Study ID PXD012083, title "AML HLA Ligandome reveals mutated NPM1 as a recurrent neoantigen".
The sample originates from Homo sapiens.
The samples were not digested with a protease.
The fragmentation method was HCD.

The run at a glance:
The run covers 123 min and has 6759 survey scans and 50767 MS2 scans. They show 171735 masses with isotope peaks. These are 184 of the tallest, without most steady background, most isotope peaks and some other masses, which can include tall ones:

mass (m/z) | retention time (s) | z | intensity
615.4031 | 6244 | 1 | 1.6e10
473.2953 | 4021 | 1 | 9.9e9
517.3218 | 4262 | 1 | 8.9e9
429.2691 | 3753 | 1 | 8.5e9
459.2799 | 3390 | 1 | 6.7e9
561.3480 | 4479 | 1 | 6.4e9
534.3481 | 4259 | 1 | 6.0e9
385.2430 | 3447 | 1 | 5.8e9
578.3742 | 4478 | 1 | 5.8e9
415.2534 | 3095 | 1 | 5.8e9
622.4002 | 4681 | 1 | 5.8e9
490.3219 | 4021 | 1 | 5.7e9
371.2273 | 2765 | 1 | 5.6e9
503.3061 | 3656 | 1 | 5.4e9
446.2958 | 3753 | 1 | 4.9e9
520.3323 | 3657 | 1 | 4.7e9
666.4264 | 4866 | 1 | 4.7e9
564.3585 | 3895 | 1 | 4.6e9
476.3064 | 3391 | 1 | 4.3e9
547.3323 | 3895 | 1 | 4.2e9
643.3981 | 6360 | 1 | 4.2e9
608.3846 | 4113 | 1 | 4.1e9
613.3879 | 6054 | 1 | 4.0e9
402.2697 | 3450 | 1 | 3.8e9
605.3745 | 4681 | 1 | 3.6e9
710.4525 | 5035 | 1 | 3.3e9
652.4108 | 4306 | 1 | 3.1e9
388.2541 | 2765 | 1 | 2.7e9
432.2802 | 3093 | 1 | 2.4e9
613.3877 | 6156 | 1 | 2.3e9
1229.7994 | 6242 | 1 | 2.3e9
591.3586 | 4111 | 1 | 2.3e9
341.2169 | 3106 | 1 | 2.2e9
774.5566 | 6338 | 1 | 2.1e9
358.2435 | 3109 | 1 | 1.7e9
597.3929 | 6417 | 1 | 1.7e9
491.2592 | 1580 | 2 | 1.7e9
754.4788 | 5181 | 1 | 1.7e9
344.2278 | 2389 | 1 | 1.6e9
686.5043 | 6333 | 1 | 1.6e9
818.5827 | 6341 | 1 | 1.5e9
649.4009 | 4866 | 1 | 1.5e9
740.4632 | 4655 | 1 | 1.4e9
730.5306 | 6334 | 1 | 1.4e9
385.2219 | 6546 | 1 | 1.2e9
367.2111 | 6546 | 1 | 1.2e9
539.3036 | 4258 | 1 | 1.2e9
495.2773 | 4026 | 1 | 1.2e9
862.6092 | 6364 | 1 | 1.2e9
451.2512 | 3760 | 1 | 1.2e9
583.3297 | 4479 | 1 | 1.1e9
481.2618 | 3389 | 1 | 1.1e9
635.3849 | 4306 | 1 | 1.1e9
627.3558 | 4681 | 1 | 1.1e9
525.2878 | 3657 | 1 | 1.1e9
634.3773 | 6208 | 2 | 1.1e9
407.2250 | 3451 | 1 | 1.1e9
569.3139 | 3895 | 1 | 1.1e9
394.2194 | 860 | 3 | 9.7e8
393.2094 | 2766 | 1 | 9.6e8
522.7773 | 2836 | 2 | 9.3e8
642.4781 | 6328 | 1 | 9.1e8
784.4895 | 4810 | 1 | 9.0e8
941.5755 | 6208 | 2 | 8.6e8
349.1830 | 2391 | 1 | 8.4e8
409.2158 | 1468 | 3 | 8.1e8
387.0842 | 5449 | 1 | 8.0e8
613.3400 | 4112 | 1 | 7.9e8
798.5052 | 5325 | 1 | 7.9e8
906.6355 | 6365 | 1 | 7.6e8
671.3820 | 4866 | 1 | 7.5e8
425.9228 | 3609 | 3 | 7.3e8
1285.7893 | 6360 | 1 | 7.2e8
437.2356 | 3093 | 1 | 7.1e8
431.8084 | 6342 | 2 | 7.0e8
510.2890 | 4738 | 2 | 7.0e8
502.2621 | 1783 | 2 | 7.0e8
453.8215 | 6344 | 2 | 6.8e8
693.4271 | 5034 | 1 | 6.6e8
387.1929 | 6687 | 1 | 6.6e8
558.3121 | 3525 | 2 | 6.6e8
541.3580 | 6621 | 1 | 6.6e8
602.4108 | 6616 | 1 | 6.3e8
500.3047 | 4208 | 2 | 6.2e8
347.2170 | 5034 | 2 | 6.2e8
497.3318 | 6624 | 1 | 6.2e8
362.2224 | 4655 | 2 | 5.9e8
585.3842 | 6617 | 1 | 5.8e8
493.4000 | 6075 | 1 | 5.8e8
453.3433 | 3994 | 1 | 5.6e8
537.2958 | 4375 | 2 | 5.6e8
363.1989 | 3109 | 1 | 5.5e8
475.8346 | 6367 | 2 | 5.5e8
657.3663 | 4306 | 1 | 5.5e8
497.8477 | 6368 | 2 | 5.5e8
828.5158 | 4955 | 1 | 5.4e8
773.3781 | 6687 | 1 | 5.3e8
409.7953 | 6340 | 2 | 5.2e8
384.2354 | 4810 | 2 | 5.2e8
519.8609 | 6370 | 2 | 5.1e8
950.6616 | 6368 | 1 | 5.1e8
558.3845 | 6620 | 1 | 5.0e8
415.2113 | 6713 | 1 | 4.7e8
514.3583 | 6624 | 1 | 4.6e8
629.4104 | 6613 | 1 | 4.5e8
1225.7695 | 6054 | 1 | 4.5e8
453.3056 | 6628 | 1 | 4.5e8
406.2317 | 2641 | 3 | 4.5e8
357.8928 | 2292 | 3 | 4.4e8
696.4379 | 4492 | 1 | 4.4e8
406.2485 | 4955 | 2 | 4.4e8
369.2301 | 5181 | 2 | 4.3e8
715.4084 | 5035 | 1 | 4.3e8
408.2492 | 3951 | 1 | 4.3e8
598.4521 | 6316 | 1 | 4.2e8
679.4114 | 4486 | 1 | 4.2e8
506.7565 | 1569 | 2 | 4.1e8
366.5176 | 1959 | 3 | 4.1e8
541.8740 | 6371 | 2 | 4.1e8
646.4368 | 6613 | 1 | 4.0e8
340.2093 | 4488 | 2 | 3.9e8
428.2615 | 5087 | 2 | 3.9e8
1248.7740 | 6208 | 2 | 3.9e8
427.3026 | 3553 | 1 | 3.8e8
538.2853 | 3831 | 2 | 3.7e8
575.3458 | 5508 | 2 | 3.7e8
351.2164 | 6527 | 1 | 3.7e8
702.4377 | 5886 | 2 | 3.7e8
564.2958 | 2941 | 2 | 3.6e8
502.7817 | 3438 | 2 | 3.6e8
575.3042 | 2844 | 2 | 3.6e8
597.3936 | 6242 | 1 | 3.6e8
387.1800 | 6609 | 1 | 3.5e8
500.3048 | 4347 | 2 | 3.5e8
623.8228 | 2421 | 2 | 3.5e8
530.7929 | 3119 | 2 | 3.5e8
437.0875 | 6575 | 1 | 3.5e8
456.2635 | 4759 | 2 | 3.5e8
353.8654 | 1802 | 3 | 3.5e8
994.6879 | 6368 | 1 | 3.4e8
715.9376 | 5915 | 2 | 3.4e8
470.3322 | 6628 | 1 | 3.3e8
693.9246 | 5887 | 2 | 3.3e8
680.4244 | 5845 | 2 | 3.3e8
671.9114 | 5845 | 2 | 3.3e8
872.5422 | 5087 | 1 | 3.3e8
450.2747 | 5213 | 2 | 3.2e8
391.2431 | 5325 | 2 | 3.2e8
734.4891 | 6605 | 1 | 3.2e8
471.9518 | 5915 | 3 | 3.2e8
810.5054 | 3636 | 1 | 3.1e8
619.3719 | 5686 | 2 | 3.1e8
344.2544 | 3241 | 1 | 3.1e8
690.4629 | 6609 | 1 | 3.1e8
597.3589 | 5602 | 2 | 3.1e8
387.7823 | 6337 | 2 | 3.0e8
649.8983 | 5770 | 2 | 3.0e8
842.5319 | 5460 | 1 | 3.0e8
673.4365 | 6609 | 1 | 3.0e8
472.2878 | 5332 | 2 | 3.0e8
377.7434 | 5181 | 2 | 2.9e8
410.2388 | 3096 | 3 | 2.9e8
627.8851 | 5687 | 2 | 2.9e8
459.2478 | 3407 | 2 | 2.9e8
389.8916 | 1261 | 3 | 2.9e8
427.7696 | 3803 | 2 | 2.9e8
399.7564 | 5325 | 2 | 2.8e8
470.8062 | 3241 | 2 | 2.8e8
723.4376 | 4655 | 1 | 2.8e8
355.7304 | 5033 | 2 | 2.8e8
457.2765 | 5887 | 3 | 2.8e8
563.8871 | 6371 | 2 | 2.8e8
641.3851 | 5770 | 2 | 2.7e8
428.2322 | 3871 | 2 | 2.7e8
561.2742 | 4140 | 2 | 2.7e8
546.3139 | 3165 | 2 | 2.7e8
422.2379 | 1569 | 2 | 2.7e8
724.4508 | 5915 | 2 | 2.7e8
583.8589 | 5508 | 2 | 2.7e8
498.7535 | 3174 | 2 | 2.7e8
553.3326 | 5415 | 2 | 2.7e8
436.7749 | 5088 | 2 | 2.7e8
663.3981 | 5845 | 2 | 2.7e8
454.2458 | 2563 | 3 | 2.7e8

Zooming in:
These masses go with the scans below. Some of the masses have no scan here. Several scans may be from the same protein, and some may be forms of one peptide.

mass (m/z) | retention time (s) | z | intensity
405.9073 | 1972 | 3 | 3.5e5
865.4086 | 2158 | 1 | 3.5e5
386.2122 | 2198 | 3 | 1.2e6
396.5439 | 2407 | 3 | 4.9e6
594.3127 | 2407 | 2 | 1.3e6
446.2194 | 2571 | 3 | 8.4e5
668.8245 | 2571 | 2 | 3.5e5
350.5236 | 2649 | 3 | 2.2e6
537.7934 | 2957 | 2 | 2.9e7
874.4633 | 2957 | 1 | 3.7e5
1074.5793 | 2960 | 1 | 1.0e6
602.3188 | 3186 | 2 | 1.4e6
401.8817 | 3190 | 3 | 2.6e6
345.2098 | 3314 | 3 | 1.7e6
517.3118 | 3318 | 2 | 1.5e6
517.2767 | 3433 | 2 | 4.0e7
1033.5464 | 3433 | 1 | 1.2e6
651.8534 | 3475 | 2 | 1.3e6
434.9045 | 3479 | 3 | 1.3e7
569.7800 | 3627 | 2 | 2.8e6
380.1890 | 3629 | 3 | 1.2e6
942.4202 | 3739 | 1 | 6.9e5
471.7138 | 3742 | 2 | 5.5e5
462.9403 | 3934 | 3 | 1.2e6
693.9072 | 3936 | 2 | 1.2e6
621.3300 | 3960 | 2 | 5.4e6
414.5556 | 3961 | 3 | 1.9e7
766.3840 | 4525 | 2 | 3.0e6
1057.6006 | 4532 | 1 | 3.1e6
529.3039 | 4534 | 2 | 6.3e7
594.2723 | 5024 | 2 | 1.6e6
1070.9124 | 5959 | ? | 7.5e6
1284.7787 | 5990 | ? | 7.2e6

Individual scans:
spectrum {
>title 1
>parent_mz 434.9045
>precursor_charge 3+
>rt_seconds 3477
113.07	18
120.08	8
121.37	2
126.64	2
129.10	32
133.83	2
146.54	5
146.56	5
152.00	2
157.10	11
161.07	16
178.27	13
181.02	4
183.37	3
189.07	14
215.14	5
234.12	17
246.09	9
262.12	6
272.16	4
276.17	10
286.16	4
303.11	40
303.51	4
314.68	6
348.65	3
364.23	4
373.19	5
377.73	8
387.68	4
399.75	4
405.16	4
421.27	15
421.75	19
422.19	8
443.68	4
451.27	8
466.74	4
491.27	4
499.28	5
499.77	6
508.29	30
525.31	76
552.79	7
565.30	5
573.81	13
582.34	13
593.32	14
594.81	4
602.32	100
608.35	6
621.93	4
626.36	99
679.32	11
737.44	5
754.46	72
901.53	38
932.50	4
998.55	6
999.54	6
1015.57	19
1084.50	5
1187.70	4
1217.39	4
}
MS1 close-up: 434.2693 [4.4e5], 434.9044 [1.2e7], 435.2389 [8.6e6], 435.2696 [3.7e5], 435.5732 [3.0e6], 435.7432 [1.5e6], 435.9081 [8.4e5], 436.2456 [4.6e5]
Putative peptide: VGMNFKTPRGPV
Reliability: high
Close rivals: -
Labelled peaks: 215.14 [y2], 272.16 [y3], 525.31 [y5], 626.36 [y6], 754.46 [y7], 377.73 [y7++], 901.53 [y8], 451.27 [y8++], 1015.57 [y9], 508.29 [y9++], 573.81 [y10++], 602.32 [y11++], 157.10 [b2], 593.32 [b11++], 608.35 [y6-H2O], 737.44 [y7-NH3], 998.55 [y9-NH3], 499.28 [y9-H2O++], 499.77 [y9-NH3++], 565.30 [y10-NH3++], 129.10 [a2], 161.07 [internal-GM-CO], 189.07 [internal-GM], 234.12 [internal-NF-CO], 246.09 [internal-MN], 262.12 [internal-NF], 276.17 [internal-FK], 303.11 [internal-GMN], 120.08 [immonium F]

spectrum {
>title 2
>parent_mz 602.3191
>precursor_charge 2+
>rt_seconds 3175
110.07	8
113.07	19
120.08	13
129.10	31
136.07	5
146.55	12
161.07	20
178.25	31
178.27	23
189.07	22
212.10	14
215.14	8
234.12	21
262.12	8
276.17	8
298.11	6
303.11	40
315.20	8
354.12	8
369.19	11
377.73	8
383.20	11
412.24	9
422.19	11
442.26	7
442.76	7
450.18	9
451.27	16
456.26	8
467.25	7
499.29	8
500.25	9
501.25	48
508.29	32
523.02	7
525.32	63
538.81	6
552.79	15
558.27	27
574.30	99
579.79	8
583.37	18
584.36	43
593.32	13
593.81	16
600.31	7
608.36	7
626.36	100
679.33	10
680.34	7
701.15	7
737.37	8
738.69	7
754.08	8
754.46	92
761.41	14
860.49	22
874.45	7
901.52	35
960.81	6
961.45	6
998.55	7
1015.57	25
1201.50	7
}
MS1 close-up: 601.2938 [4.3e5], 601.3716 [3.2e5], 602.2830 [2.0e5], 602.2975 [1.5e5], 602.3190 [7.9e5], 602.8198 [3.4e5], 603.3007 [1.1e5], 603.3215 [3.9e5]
Against scan 1, the neutral mass is about 99.07 Da lighter. Recurring here: that scan's y5, y6, y7, y7++, y8, y8++, y9 and y9++.
Putative peptide: GMNFKTPRGPV
Reliability: high
Close rivals: -
Labelled peaks: 215.14 [y2], 525.32 [y5], 626.36 [y6], 754.46 [y7], 377.73 [y7++], 901.52 [y8], 451.27 [y8++], 1015.57 [y9], 508.29 [y9++], 189.07 [b2], 303.11 [b3], 450.18 [b4], 679.33 [b6], 608.36 [y6-H2O], 442.26 [y8-H2O++], 442.76 [y8-NH3++], 998.55 [y9-NH3], 161.07 [a2], 422.19 [a4], 593.32 [prec-H2O++], 593.81 [prec-NH3++], 234.12 [internal-NF-CO], 262.12 [internal-NF], 276.17 [internal-FK], 120.08 [immonium F]

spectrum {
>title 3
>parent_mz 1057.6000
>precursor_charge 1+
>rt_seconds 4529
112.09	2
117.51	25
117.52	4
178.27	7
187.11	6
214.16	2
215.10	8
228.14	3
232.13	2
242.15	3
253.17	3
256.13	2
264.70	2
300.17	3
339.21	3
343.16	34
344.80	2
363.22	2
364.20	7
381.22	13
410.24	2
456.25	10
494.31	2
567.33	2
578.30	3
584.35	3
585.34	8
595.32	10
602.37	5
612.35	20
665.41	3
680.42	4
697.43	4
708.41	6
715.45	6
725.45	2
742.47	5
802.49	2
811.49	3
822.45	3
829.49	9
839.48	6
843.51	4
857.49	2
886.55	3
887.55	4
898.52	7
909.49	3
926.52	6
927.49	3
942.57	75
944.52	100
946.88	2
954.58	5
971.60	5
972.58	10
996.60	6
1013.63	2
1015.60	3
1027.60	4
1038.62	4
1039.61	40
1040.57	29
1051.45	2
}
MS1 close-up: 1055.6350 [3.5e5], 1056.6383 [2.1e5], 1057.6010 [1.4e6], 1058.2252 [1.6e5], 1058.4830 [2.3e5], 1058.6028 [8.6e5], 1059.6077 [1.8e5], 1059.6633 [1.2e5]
Putative peptide: DVQLRLNSI
Reliability: high
Close rivals: -
Labelled peaks: 602.37 [y5], 715.45 [y6], 843.51 [y7], 942.57 [y8], 215.10 [b2], 343.16 [b3], 456.25 [b4], 612.35 [b5], 839.48 [b7], 926.52 [b8], 584.35 [y5-H2O], 585.34 [y5-NH3], 697.43 [y6-H2O], 595.32 [b5-NH3], 708.41 [b6-NH3], 822.45 [b7-NH3], 909.49 [b8-NH3], 187.11 [a2], 811.49 [a7], 1039.61 [prec-H2O], 1040.57 [prec-NH3], 214.16 [internal-QL-CO], 228.14 [internal-VQ], 242.15 [internal-QL], 112.09 [immonium R-NH3]

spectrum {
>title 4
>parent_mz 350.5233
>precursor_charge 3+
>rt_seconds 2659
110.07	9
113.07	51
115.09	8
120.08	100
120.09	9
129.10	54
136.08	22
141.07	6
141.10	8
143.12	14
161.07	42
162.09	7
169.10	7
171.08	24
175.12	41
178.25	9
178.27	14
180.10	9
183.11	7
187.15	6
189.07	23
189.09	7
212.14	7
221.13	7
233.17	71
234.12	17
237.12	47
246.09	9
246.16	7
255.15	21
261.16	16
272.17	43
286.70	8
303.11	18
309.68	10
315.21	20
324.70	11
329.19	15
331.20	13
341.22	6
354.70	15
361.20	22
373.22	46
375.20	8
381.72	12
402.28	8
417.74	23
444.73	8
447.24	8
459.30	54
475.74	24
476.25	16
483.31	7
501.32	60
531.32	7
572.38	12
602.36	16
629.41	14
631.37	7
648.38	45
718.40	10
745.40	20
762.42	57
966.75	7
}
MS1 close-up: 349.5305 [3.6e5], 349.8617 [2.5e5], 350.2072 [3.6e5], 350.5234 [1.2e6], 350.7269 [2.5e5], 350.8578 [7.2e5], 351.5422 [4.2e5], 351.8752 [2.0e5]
Compared with scan 1, the neutral mass is about 253.14 Da lighter. Shifted by that mass, divided by the ion's charge: that scan's y5 to 272.17 (y2 here), y6 to 373.22 (y3 here), y7 to 501.32 (y4 here), y8 to 648.38 (y5 here), y8++ to 324.70 (y5++ here).
Putative peptide: VGMNFKTPR
Reliability: high
Close rivals: -
Labelled peaks: 175.12 [y1], 272.17 [y2], 373.22 [y3], 501.32 [y4], 648.38 [y5], 324.70 [y5++], 762.42 [y6], 381.72 [y6++], 447.24 [y7++], 475.74 [y8++], 255.15 [y2-NH3], 483.31 [y4-H2O], 745.40 [y6-NH3], 129.10 [a2], 161.07 [internal-GM-CO], 189.07 [internal-GM], 246.09 [internal-MN], 303.11 [internal-GMN], 120.08 [immonium F]

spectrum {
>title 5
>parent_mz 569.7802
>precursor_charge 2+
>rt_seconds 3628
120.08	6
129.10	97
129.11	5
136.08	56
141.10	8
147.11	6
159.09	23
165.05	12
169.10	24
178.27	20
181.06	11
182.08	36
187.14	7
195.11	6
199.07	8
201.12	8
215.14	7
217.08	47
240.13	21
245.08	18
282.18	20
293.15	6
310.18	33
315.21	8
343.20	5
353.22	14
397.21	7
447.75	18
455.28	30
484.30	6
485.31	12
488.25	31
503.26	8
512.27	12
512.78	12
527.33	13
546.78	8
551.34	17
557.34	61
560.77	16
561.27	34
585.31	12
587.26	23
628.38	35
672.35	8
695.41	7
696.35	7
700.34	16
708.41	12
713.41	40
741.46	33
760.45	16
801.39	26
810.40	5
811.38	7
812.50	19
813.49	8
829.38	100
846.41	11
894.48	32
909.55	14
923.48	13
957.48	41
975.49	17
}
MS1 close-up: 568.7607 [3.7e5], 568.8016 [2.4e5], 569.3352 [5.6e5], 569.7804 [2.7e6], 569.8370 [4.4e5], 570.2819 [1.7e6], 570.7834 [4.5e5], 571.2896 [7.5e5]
Putative peptide: DEWRLEKY
Reliability: high
Close rivals: -
Labelled peaks: 182.08 [y1], 310.18 [y2], 708.41 [y5], 894.48 [y6], 447.75 [y6++], 512.27 [y7++], 245.08 [b2], 587.26 [b4], 700.34 [b5], 829.38 [b6], 957.48 [b7], 293.15 [y2-NH3], 503.26 [y7-H2O++], 811.38 [b6-H2O], 217.08 [a2], 672.35 [a5], 801.39 [a6], 560.77 [prec-H2O++], 561.27 [prec-NH3++], 527.33 [internal-RLEK], 585.31 [internal-EWRL], 129.11 [immonium R], 136.08 [immonium Y], 159.09 [immonium W]

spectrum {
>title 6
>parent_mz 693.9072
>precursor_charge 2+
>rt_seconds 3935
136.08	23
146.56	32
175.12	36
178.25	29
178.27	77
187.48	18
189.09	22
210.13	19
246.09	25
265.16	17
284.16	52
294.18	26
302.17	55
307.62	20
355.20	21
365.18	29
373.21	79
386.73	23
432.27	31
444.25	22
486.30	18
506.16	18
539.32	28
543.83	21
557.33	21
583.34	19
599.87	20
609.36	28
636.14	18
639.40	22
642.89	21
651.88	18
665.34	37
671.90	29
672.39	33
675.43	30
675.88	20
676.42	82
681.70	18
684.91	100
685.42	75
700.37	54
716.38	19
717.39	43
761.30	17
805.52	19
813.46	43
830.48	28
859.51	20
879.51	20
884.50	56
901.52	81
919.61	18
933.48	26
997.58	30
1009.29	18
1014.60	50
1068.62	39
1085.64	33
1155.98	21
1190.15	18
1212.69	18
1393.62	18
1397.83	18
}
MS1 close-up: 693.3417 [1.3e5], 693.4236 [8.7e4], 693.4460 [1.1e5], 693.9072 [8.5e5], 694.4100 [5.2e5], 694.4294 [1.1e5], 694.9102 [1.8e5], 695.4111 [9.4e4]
Putative peptide: STIALALGVERTR
Reliability: high
Close rivals: -
Labelled peaks: 175.12 [y1], 432.27 [y3], 717.39 [y6], 830.48 [y7], 901.52 [y8], 1014.60 [y9], 1085.64 [y10], 599.87 [y11++], 189.09 [b2], 302.17 [b3], 373.21 [b4], 557.33 [b6], 1212.69 [b12], 700.37 [y6-NH3], 813.46 [y7-NH3], 884.50 [y8-NH3], 997.58 [y9-NH3], 1068.62 [y10-NH3], 284.16 [b3-H2O], 355.20 [b4-H2O], 539.32 [b6-H2O], 684.91 [prec-H2O++]

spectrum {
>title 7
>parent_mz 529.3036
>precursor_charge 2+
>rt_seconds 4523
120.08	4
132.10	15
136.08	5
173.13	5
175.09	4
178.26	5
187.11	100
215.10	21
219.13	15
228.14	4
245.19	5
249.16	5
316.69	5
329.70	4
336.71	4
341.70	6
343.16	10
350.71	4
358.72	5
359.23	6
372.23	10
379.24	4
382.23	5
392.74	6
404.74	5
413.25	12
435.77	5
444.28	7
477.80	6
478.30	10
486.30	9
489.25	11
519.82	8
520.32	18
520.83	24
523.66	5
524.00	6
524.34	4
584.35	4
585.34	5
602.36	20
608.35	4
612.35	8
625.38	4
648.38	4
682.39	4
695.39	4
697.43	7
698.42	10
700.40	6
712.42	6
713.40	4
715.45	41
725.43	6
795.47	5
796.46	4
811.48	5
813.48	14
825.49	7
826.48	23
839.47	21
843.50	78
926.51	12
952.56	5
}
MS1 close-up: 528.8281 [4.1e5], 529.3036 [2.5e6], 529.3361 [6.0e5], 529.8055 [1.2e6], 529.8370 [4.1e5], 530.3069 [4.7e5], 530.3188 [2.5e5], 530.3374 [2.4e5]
The same neutral mass as scan 3, at another charge and at about the same time. The peaks in common include scan 3's b2, b3, b5, b7, b8, y5, y6 and y7.
Putative peptide: DVQLRLNSI
Reliability: high
Close rivals: -
Labelled peaks: 132.10 [y1], 219.13 [y2], 602.36 [y5], 715.45 [y6], 843.50 [y7], 215.10 [b2], 343.16 [b3], 612.35 [b5], 725.43 [b6], 839.47 [b7], 926.51 [b8], 584.35 [y5-H2O], 697.43 [y6-H2O], 698.42 [y6-NH3], 825.49 [y7-H2O], 826.48 [y7-NH3], 413.25 [y7-H2O++], 187.11 [a2], 811.48 [a7], 228.14 [internal-VQ]

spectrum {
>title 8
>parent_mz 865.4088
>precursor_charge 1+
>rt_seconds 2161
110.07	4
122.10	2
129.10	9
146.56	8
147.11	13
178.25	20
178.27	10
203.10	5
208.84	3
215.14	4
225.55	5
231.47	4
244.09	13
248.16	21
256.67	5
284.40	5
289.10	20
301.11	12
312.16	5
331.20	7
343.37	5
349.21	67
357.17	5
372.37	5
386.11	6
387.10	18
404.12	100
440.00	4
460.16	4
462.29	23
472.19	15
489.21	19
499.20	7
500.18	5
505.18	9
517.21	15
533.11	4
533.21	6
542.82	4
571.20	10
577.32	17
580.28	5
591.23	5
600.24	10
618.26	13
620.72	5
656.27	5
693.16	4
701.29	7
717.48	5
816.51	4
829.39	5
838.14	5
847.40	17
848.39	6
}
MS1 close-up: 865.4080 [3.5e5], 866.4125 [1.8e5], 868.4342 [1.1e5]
Putative peptide: CGQDITTK
Reliability: high
Close rivals: -
Labelled peaks: 147.11 [y1], 248.16 [y2], 349.21 [y3], 462.29 [y4], 577.32 [y5], 289.10 [b3], 404.12 [b4], 517.21 [b5], 618.26 [b6], 129.10 [y1-H2O], 331.20 [y3-H2O], 386.11 [b4-H2O], 387.10 [b4-NH3], 499.20 [b5-H2O], 500.18 [b5-NH3], 600.24 [b6-H2O], 701.29 [b7-H2O], 489.21 [a5], 847.40 [prec-H2O], 848.39 [prec-NH3], 203.10 [internal-TT], 215.14 [internal-IT], 244.09 [internal-QD], 301.11 [internal-GQD]

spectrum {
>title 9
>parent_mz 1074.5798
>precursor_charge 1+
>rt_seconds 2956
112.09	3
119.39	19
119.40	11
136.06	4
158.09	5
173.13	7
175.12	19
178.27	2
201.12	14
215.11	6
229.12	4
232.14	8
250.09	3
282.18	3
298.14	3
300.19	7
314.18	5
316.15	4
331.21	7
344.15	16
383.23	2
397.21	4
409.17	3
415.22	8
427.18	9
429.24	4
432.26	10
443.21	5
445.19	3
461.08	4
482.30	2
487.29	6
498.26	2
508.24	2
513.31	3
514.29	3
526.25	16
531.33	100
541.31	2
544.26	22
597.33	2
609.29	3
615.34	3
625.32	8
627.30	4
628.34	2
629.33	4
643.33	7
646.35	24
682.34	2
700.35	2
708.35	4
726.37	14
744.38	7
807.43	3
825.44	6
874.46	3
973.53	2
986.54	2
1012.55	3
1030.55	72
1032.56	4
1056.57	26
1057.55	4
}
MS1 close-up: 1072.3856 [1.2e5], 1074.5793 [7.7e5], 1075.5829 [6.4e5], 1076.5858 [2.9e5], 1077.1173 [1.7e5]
Putative peptide: TVVEDVTVGR
Reliability: high
Close rivals: -
Labelled peaks: 175.12 [y1], 232.14 [y2], 331.21 [y3], 432.26 [y4], 531.33 [y5], 646.35 [y6], 874.46 [y8], 973.53 [y9], 201.12 [b2], 300.19 [b3], 429.24 [b4], 544.26 [b5], 643.33 [b6], 744.38 [b7], 513.31 [y5-H2O], 628.34 [y6-H2O], 629.33 [y6-NH3], 526.25 [b5-H2O], 625.32 [b6-H2O], 726.37 [b7-H2O], 825.44 [b8-H2O], 173.13 [a2], 615.34 [a6], 1056.57 [prec-H2O], 1057.55 [prec-NH3], 229.12 [internal-VE], 298.14 [internal-DVT-H2O], 316.15 [internal-DVT], 344.15 [internal-VED], 415.22 [internal-DVTV], 443.21 [internal-VVED], 445.19 [internal-EDVT], 112.09 [immonium R-NH3]

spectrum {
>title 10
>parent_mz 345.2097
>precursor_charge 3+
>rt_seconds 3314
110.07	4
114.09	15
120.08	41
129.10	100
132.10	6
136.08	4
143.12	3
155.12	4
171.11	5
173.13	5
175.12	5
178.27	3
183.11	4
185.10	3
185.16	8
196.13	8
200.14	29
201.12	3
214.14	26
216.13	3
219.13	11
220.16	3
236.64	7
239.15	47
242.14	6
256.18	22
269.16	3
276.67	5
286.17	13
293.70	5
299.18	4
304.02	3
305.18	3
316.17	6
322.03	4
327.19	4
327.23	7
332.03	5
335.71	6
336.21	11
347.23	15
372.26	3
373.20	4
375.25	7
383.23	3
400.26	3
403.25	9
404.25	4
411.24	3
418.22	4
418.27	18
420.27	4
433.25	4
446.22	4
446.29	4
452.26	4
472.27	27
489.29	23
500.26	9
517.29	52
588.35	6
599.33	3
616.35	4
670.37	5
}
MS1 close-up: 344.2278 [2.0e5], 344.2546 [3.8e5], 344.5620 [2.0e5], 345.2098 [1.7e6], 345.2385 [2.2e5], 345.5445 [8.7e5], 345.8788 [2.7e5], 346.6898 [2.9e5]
Putative peptide: VRFNVAKSL
Reliability: high
Close rivals: -
Labelled peaks: 132.10 [y1], 219.13 [y2], 347.23 [y3], 418.27 [y4], 256.18 [b2], 403.25 [b3], 517.29 [b4], 616.35 [b5], 114.09 [y1-H2O], 201.12 [y2-H2O], 400.26 [y4-H2O], 239.15 [b2-NH3], 120.08 [b2-NH3++], 500.26 [b4-NH3], 599.33 [b5-NH3], 670.37 [b6-NH3], 375.25 [a3], 489.29 [a4], 418.22 [internal-RFN]

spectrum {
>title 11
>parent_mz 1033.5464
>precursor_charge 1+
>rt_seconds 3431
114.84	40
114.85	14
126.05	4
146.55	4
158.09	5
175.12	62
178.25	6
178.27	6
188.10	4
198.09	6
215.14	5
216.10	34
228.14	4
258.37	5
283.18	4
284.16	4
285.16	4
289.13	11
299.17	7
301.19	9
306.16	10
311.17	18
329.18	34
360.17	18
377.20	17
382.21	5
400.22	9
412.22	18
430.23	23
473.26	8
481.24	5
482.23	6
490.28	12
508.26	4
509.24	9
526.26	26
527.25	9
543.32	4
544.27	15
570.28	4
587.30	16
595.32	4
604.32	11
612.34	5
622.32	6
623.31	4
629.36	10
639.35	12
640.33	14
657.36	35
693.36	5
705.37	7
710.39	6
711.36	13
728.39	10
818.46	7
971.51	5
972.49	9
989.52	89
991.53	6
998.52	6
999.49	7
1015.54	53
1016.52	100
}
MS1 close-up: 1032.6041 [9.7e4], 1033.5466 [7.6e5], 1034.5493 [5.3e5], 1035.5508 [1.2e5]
Putative peptide: NTLTNIAMR
Reliability: high
Close rivals: -
Labelled peaks: 175.12 [y1], 306.16 [y2], 377.20 [y3], 490.28 [y4], 604.32 [y5], 705.37 [y6], 818.46 [y7], 216.10 [b2], 329.18 [b3], 430.23 [b4], 544.27 [b5], 657.36 [b6], 728.39 [b7], 473.26 [y4-NH3], 587.30 [y5-NH3], 412.22 [b4-H2O], 526.26 [b5-H2O], 527.25 [b5-NH3], 639.35 [b6-H2O], 640.33 [b6-NH3], 710.39 [b7-H2O], 711.36 [b7-NH3], 188.10 [a2], 301.19 [a3], 629.36 [a6], 1015.54 [prec-H2O], 1016.52 [prec-NH3], 215.14 [internal-TL], 228.14 [internal-NI], 299.17 [internal-NIA], 400.22 [internal-TNIA]

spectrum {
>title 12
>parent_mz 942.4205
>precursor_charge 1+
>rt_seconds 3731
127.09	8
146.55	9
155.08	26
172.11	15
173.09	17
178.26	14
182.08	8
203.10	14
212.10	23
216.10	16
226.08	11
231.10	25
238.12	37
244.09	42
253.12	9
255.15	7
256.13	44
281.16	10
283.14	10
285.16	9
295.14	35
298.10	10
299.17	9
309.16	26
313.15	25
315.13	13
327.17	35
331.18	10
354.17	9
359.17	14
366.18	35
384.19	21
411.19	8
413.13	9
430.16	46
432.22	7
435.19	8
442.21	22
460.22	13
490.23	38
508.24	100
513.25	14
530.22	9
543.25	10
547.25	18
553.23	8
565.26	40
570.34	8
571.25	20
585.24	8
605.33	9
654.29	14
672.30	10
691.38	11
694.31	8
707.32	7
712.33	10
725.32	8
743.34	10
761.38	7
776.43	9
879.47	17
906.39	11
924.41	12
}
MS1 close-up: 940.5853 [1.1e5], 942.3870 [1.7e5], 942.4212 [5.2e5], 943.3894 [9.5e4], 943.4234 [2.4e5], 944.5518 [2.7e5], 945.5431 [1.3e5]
Putative peptide: TEFGPGTAY
Reliability: high
Close rivals: -
Labelled peaks: 182.08 [y1], 253.12 [y2], 354.17 [y3], 411.19 [y4], 508.24 [y5], 565.26 [y6], 712.33 [y7], 231.10 [b2], 435.19 [b4], 490.23 [y5-H2O], 547.25 [y6-H2O], 694.31 [y7-H2O], 571.25 [b6-H2O], 672.30 [b7-H2O], 743.34 [b8-H2O], 203.10 [a2], 924.41 [prec-H2O], 212.10 [internal-GPG], 238.12 [internal-PGT-H2O], 256.13 [internal-PGT], 327.17 [internal-PGTA], 359.17 [internal-FGPG]

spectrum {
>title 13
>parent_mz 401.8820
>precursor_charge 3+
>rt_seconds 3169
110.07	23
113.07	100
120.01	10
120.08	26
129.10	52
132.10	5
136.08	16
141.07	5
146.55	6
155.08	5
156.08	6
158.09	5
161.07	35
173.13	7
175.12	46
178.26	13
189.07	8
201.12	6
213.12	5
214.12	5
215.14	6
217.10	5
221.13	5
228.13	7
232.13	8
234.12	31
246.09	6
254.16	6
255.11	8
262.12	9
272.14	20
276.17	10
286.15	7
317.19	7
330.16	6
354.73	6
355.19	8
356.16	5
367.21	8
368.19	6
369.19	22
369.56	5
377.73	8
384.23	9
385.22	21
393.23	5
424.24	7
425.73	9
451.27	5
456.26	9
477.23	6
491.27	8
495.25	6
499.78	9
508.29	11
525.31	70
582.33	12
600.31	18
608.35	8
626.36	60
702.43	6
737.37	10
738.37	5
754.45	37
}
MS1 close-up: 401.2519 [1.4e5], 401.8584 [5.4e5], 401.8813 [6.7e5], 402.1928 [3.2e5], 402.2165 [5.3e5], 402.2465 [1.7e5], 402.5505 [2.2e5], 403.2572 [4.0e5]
The same neutral mass as scan 2, at another charge and at about the same time. Shared peaks include scan 2's b2, y2, y5, y6, y7, y7++, y8++ and y9++.
Putative peptide: GMNFKTPRGPV
Reliability: high
Close rivals: -
Labelled peaks: 215.14 [y2], 525.31 [y5], 626.36 [y6], 754.45 [y7], 377.73 [y7++], 451.27 [y8++], 508.29 [y9++], 189.07 [b2], 495.25 [b9++], 608.35 [y6-H2O], 499.78 [y9-NH3++], 161.07 [a2], 120.08 [immonium F]

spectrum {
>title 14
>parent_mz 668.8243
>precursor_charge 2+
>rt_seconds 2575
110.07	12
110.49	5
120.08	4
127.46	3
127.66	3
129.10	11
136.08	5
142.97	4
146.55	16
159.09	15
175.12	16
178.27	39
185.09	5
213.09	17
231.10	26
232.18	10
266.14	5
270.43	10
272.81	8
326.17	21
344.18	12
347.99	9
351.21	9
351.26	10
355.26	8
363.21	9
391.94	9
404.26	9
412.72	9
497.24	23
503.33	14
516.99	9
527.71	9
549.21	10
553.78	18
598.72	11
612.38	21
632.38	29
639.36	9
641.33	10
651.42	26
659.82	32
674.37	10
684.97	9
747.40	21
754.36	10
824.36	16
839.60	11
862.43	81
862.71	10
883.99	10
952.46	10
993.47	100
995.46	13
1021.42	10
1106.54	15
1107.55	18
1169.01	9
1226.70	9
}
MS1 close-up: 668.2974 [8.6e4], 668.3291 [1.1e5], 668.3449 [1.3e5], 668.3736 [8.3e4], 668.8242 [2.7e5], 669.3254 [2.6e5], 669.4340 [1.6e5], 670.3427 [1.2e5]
Putative peptide: ETIMDDEVTKR
Reliability: high
Close rivals: -
Labelled peaks: 175.12 [y1], 404.26 [y3], 503.33 [y4], 632.38 [y5], 747.40 [y6], 862.43 [y7], 993.47 [y8], 497.24 [y8++], 1106.54 [y9], 553.78 [y9++], 231.10 [b2], 344.18 [b3], 213.09 [b2-H2O], 326.17 [b3-H2O], 659.82 [prec-H2O++]

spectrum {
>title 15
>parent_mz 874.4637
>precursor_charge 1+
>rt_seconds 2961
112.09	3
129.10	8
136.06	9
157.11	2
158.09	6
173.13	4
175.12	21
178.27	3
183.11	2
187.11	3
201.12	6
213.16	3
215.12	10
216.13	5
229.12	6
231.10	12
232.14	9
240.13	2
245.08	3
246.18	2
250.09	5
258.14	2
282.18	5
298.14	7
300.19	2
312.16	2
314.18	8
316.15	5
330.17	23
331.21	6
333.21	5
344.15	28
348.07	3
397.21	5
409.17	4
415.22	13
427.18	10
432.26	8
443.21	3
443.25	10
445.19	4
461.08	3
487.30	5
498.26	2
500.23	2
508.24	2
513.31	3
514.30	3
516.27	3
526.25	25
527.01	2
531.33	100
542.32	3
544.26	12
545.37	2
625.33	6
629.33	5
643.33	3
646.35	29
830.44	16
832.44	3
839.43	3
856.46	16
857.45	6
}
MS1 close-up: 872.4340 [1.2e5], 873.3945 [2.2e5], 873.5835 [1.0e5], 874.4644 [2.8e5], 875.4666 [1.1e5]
Relative to scan 9, the neutral mass is about 200.12 Da lighter. Shared peaks include scan 9's y1, y2, y3, y4, y5 and y6. Moved by the same mass: scan 9's b4 to 229.12 (b2 here), b5 to 344.15 (b3 here), b7 to 544.26 (b5 here).
Putative peptide: VEDVTVGR
Reliability: high
Close rivals: -
Labelled peaks: 175.12 [y1], 232.14 [y2], 331.21 [y3], 432.26 [y4], 531.33 [y5], 646.35 [y6], 229.12 [b2], 344.15 [b3], 544.26 [b5], 643.33 [b6], 157.11 [y1-H2O], 513.31 [y5-H2O], 514.30 [y5-NH3], 629.33 [y6-NH3], 526.25 [b5-H2O], 625.33 [b6-H2O], 201.12 [a2], 316.15 [a3], 516.27 [a5], 856.46 [prec-H2O], 240.13 [internal-TVG-H2O], 245.08 [internal-ED], 258.14 [internal-TVG], 282.18 [internal-VTV-H2O], 300.19 [internal-VTV], 415.22 [internal-DVTV], 445.19 [internal-EDVT], 112.09 [immonium R-NH3]

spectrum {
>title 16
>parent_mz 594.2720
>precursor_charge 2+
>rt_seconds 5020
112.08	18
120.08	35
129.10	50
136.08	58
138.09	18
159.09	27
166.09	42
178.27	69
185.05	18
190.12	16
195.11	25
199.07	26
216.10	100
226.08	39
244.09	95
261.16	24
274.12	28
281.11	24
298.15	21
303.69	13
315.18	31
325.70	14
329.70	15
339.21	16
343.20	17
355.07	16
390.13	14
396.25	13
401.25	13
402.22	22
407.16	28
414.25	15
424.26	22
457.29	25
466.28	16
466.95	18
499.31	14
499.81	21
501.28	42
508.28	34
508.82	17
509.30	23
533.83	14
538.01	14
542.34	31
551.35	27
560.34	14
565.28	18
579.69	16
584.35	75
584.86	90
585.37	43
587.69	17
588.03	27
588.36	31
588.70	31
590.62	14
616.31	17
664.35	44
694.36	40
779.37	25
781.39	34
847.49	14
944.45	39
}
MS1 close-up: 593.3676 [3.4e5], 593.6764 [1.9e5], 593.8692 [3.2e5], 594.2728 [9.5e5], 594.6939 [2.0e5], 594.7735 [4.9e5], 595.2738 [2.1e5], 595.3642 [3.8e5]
Putative peptide: NEYSWKVDF
Reliability: high
Close rivals: -
Labelled peaks: 166.09 [y1], 281.11 [y2], 508.28 [y4], 694.36 [y5], 781.39 [y6], 944.45 [y7], 244.09 [b2], 407.16 [b3], 226.08 [b2-H2O], 390.13 [b3-NH3], 216.10 [a2], 343.20 [internal-KVD], 402.22 [internal-SWK], 414.25 [internal-WKV], 501.28 [internal-SWKV], 565.28 [internal-YSWK], 120.08 [immonium F], 136.08 [immonium Y], 159.09 [immonium W]

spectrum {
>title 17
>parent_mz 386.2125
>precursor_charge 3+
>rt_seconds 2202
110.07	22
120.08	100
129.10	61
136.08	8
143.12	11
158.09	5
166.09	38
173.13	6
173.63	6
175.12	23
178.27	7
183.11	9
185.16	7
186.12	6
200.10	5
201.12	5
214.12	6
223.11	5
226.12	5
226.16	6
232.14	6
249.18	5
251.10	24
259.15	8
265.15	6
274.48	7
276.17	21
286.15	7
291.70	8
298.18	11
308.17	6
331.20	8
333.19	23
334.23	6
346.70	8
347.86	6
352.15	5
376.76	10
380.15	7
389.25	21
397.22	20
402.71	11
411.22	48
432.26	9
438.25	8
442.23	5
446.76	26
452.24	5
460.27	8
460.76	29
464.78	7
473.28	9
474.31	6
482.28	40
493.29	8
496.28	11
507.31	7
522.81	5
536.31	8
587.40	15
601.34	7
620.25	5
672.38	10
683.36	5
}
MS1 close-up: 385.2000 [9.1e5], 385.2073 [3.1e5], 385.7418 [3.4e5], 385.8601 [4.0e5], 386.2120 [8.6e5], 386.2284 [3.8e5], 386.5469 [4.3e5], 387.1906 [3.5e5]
Putative peptide: ERIHREVAF
Reliability: high
Close rivals: -
Labelled peaks: 166.09 [y1], 286.15 [b2], 346.70 [b5++], 411.22 [b6++], 460.76 [b7++], 496.28 [b8++], 402.71 [b6-NH3++], 452.24 [b7-NH3++], 110.07 [immonium H], 120.08 [immonium F]

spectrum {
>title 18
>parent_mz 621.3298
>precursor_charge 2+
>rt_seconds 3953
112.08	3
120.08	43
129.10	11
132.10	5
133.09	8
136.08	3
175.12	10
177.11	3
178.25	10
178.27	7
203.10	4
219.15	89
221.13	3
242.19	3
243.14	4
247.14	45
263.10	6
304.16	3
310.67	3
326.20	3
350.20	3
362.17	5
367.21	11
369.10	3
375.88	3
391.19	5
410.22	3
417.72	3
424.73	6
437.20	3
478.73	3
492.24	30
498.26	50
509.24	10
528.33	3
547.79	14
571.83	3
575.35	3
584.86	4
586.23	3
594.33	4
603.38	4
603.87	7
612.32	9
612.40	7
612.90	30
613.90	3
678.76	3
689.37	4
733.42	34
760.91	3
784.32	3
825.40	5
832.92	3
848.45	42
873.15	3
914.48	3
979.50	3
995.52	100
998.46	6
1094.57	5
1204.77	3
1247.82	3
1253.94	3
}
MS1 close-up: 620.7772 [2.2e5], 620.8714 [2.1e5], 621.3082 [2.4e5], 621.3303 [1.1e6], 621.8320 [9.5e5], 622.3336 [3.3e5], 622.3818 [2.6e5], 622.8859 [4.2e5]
Putative peptide: FVFDIKTSER
Reliability: high
Close rivals: -
Labelled peaks: 175.12 [y1], 304.16 [y2], 391.19 [y3], 492.24 [y4], 310.67 [y5++], 733.42 [y6], 367.21 [y6++], 848.45 [y7], 424.73 [y7++], 995.52 [y8], 498.26 [y8++], 1094.57 [y9], 547.79 [y9++], 247.14 [b2], 509.24 [b4], 417.72 [b7-NH3++], 219.15 [a2], 612.32 [prec-H2O++], 242.19 [internal-IK], 263.10 [internal-FD], 362.17 [internal-VFD], 120.08 [immonium F]

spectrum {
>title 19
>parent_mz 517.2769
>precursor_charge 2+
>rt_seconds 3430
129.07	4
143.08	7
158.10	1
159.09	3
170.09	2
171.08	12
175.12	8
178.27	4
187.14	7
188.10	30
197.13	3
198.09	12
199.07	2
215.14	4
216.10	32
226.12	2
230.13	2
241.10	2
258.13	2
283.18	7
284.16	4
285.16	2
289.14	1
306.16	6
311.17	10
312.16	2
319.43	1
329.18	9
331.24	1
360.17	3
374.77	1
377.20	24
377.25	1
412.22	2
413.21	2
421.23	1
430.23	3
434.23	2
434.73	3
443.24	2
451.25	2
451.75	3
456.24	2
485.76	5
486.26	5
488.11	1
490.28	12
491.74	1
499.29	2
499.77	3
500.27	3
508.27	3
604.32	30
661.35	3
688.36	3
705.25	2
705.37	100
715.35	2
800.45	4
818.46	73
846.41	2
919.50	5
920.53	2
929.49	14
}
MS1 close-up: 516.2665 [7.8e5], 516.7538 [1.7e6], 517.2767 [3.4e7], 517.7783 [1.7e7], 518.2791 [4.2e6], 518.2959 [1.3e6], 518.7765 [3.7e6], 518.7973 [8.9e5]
Same neutral mass as scan 11, in a different charge state and at about the same time. Shared peaks include that scan's b4, y1, y2, y3, y4, y5, y6 and y7.
Putative peptide: NTLTNIAMR
Reliability: high
Close rivals: -
Labelled peaks: 175.12 [y1], 306.16 [y2], 377.20 [y3], 490.28 [y4], 604.32 [y5], 705.37 [y6], 818.46 [y7], 919.50 [y8], 216.10 [b2], 329.18 [b3], 430.23 [b4], 289.14 [y2-NH3], 800.45 [y7-H2O], 451.25 [y8-H2O++], 198.09 [b2-H2O], 199.07 [b2-NH3], 311.17 [b3-H2O], 312.16 [b3-NH3], 412.22 [b4-H2O], 188.10 [a2], 508.27 [prec-H2O++], 187.14 [internal-TL-CO], 197.13 [internal-TL-H2O], 215.14 [internal-TL]

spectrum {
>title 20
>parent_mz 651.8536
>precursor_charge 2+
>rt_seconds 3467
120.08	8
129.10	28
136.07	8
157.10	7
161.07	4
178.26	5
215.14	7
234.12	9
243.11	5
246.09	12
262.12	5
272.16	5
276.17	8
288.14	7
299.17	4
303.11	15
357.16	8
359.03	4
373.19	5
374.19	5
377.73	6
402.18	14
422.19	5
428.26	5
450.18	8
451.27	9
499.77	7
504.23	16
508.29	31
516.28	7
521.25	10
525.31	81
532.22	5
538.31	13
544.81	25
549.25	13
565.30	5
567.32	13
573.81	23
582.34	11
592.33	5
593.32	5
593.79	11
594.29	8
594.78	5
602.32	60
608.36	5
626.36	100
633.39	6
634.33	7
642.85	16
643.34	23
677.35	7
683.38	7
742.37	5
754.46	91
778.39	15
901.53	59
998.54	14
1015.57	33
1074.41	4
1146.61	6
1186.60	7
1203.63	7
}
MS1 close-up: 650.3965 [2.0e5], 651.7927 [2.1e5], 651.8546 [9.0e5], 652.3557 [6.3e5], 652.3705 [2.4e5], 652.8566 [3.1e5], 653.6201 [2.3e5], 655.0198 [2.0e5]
The same neutral mass as scan 1, at another charge and at about the same time. Recurring here: that scan's y7, y7++, y8, y8++, y9, y9++, y10++ and y11++.
Putative peptide: VGMNFKTPRGPV
Reliability: high
Close rivals: -
Labelled peaks: 215.14 [y2], 272.16 [y3], 428.26 [y4], 525.31 [y5], 626.36 [y6], 754.46 [y7], 377.73 [y7++], 901.53 [y8], 451.27 [y8++], 1015.57 [y9], 508.29 [y9++], 1146.61 [y10], 573.81 [y10++], 1203.63 [y11], 602.32 [y11++], 157.10 [b2], 288.14 [b3], 402.18 [b4], 549.25 [b5], 677.35 [b6], 778.39 [b7], 516.28 [b9++], 593.32 [b11++], 998.54 [y9-NH3], 499.77 [y9-NH3++], 565.30 [y10-NH3++], 1186.60 [y11-NH3], 532.22 [b5-NH3], 129.10 [a2], 374.19 [a4], 521.25 [a5], 642.85 [prec-H2O++], 643.34 [prec-NH3++], 234.12 [internal-NF-CO], 246.09 [internal-MN], 262.12 [internal-NF], 276.17 [internal-FK], 303.11 [internal-GMN], 450.18 [internal-GMNF], 120.08 [immonium F]

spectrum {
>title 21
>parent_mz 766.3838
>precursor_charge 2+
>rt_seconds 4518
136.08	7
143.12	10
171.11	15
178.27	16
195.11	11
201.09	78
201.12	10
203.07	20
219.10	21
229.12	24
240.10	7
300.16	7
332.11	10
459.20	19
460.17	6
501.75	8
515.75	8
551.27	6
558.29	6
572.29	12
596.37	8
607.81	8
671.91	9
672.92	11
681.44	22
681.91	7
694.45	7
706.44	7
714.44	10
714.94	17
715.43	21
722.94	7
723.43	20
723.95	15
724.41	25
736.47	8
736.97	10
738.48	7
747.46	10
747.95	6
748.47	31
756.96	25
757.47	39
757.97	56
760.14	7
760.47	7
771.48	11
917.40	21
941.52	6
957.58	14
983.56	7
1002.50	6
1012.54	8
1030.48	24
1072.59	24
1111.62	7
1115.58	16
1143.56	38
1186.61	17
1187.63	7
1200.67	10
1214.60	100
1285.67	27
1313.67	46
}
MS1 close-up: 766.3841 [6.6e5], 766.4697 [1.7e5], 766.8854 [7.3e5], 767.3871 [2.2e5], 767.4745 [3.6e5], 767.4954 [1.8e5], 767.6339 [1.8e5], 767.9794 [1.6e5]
Putative peptide: SDEQDSVRLLAVEA
Reliability: high
Close rivals: -
Labelled peaks: 219.10 [y2], 771.48 [y7], 957.58 [y9], 1072.59 [y10], 1200.67 [y11], 203.07 [b2], 332.11 [b3], 460.17 [b4], 917.40 [b8], 459.20 [b8++], 1030.48 [b9], 515.75 [b9++], 1143.56 [b10], 572.29 [b10++], 1214.60 [b11], 607.81 [b11++], 1313.67 [b12], 201.09 [y2-H2O], 300.16 [y3-H2O], 1115.58 [a10], 1186.61 [a11], 1285.67 [a12], 143.12 [internal-AV-CO], 171.11 [internal-AV], 201.12 [internal-VE-CO], 229.12 [internal-VE]

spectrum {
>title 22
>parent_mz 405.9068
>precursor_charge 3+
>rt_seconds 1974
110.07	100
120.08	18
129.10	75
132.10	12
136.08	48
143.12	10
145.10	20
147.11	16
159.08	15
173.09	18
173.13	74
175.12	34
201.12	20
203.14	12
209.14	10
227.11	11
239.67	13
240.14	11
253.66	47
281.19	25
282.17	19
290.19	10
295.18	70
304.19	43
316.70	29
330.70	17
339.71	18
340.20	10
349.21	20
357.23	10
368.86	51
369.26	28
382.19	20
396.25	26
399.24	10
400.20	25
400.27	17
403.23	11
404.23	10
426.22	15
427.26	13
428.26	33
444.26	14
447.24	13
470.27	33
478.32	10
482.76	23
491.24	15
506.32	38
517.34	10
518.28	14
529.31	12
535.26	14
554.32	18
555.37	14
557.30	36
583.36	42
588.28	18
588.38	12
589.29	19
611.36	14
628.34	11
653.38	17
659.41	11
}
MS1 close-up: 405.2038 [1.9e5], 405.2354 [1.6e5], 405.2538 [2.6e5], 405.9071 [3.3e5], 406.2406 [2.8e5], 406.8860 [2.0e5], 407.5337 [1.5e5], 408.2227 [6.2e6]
Putative peptide: RLSAEAAEKLK
Reliability: fairly high
Close rivals: -
Labelled peaks: 147.11 [y1], 517.34 [y4], 659.41 [y6], 357.23 [b3], 428.26 [b4], 557.30 [b5], 628.34 [b6], 129.10 [y1-H2O], 400.27 [a4], 529.31 [a5]

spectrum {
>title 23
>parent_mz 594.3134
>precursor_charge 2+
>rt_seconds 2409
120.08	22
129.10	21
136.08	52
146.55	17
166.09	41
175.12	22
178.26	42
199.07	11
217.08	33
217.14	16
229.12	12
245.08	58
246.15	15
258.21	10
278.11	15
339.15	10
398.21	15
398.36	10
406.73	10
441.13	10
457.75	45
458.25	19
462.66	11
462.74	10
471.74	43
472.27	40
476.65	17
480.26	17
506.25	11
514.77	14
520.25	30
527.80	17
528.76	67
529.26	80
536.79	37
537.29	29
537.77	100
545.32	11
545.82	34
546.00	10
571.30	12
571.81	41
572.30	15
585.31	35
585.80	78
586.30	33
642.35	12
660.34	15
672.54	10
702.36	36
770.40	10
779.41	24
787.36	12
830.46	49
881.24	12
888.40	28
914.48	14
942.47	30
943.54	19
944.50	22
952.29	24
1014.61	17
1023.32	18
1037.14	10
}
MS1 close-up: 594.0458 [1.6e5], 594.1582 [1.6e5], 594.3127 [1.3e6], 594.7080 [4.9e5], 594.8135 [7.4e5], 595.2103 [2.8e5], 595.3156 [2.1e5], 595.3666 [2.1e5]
Putative peptide: DELKRHYNL
Reliability: high
Close rivals: -
Labelled peaks: 246.15 [y2], 702.36 [y5], 830.46 [y6], 943.54 [y7], 472.27 [y7++], 536.79 [y8++], 245.08 [b2], 642.35 [b5], 779.41 [b6], 942.47 [b7], 471.74 [b7++], 528.76 [b8++], 229.12 [y2-NH3], 527.80 [y8-H2O++], 462.74 [b7-H2O++], 520.25 [b8-NH3++], 217.08 [a2], 914.48 [a7], 585.31 [prec-H2O++], 585.80 [prec-NH3++], 278.11 [internal-YN], 136.08 [immonium Y]

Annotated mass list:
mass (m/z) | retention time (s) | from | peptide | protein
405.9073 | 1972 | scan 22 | RLSAEAAEKLK | MCM5
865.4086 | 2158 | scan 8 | CGQDITTK | PPP2R1A
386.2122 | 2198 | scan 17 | ERIHREVAF | UTP14A
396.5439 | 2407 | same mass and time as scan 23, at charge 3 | DELKRHYNL | MCM5
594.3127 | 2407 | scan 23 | DELKRHYNL | MCM5
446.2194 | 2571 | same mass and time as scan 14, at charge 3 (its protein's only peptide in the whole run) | ETIMDDEVTKR | GPAT4 (rests on one peptide)
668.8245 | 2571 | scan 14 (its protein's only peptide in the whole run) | ETIMDDEVTKR | GPAT4 (rests on one peptide)
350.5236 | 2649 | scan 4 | VGMNFKTPR | RPS17
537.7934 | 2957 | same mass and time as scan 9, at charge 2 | TVVEDVTVGR | ZFYVE21
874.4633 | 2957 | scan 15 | VEDVTVGR | ZFYVE21
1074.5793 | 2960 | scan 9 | TVVEDVTVGR | ZFYVE21
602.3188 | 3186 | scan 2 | GMNFKTPRGPV | RPS17
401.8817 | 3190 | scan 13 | GMNFKTPRGPV | RPS17
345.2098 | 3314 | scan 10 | VRFNVAKSL | PPP2R1A (or a close relative)
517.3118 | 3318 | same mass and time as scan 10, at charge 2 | VRFNVAKSL | PPP2R1A (or a close relative)
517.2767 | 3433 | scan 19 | NTLTNIAMR | MCM5
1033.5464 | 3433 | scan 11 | NTLTNIAMR | MCM5
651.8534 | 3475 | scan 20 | VGMNFKTPRGPV | RPS17
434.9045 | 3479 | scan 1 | VGMNFKTPRGPV | RPS17
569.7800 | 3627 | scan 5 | DEWRLEKY | USE1
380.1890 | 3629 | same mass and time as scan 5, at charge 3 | DEWRLEKY | USE1
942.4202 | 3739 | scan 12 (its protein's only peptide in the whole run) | TEFGPGTAY | SH3GLB1 (rests on one peptide)
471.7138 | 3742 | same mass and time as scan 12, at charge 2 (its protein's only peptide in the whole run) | TEFGPGTAY | SH3GLB1 (rests on one peptide)
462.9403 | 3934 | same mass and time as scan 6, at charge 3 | STIALALGVERTR | PPP2R1A (or a close relative)
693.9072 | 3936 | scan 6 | STIALALGVERTR | PPP2R1A (or a close relative)
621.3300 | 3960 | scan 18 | FVFDIKTSER | GAB2
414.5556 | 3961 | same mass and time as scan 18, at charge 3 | FVFDIKTSER | GAB2
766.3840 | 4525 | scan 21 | SDEQDSVRLLAVEA | PPP2R1A (or a close relative)
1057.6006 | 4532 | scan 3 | DVQLRLNSI | PPP2R1A (or a close relative)
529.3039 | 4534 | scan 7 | DVQLRLNSI | PPP2R1A (or a close relative)
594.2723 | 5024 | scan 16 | NEYSWKVDF | USE1
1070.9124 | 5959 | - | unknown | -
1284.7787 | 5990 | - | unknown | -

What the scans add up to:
- Scans 1, 2, 4, 13 and 20: 3 peptides of Small ribosomal subunit protein eS17 (RPS17, P08708). These scans cover residues 124-135 of its 135 residues.
- Scans 3, 6, 7, 8, 10 and 21: 5 peptides of Serine/threonine-protein phosphatase 2A 65 kDa regulatory subunit A alpha isoform (PPP2R1A, P30153). These scans cover residues 24-32, 36-48, 214-227, 512-519 and 536-544 of its 589 residues. 4 of the peptides could also come from a close relative.
- Scans 5 and 16: 2 peptides of Vesicle transport protein USE1 (USE1, Q9NZ43). These scans cover residues 28-35 and 59-67 of its 259 residues.
- Scans 9 and 15: 2 peptides of Zinc finger FYVE domain-containing protein 21 (ZFYVE21, Q9BQ24). These scans cover residues 202-211 of its 234 residues.
- Scans 11, 19, 22 and 23: 3 peptides of DNA replication licensing factor MCM5 (MCM5, P33992). These scans cover residues 57-65, 177-185 and 573-583 of its 734 residues.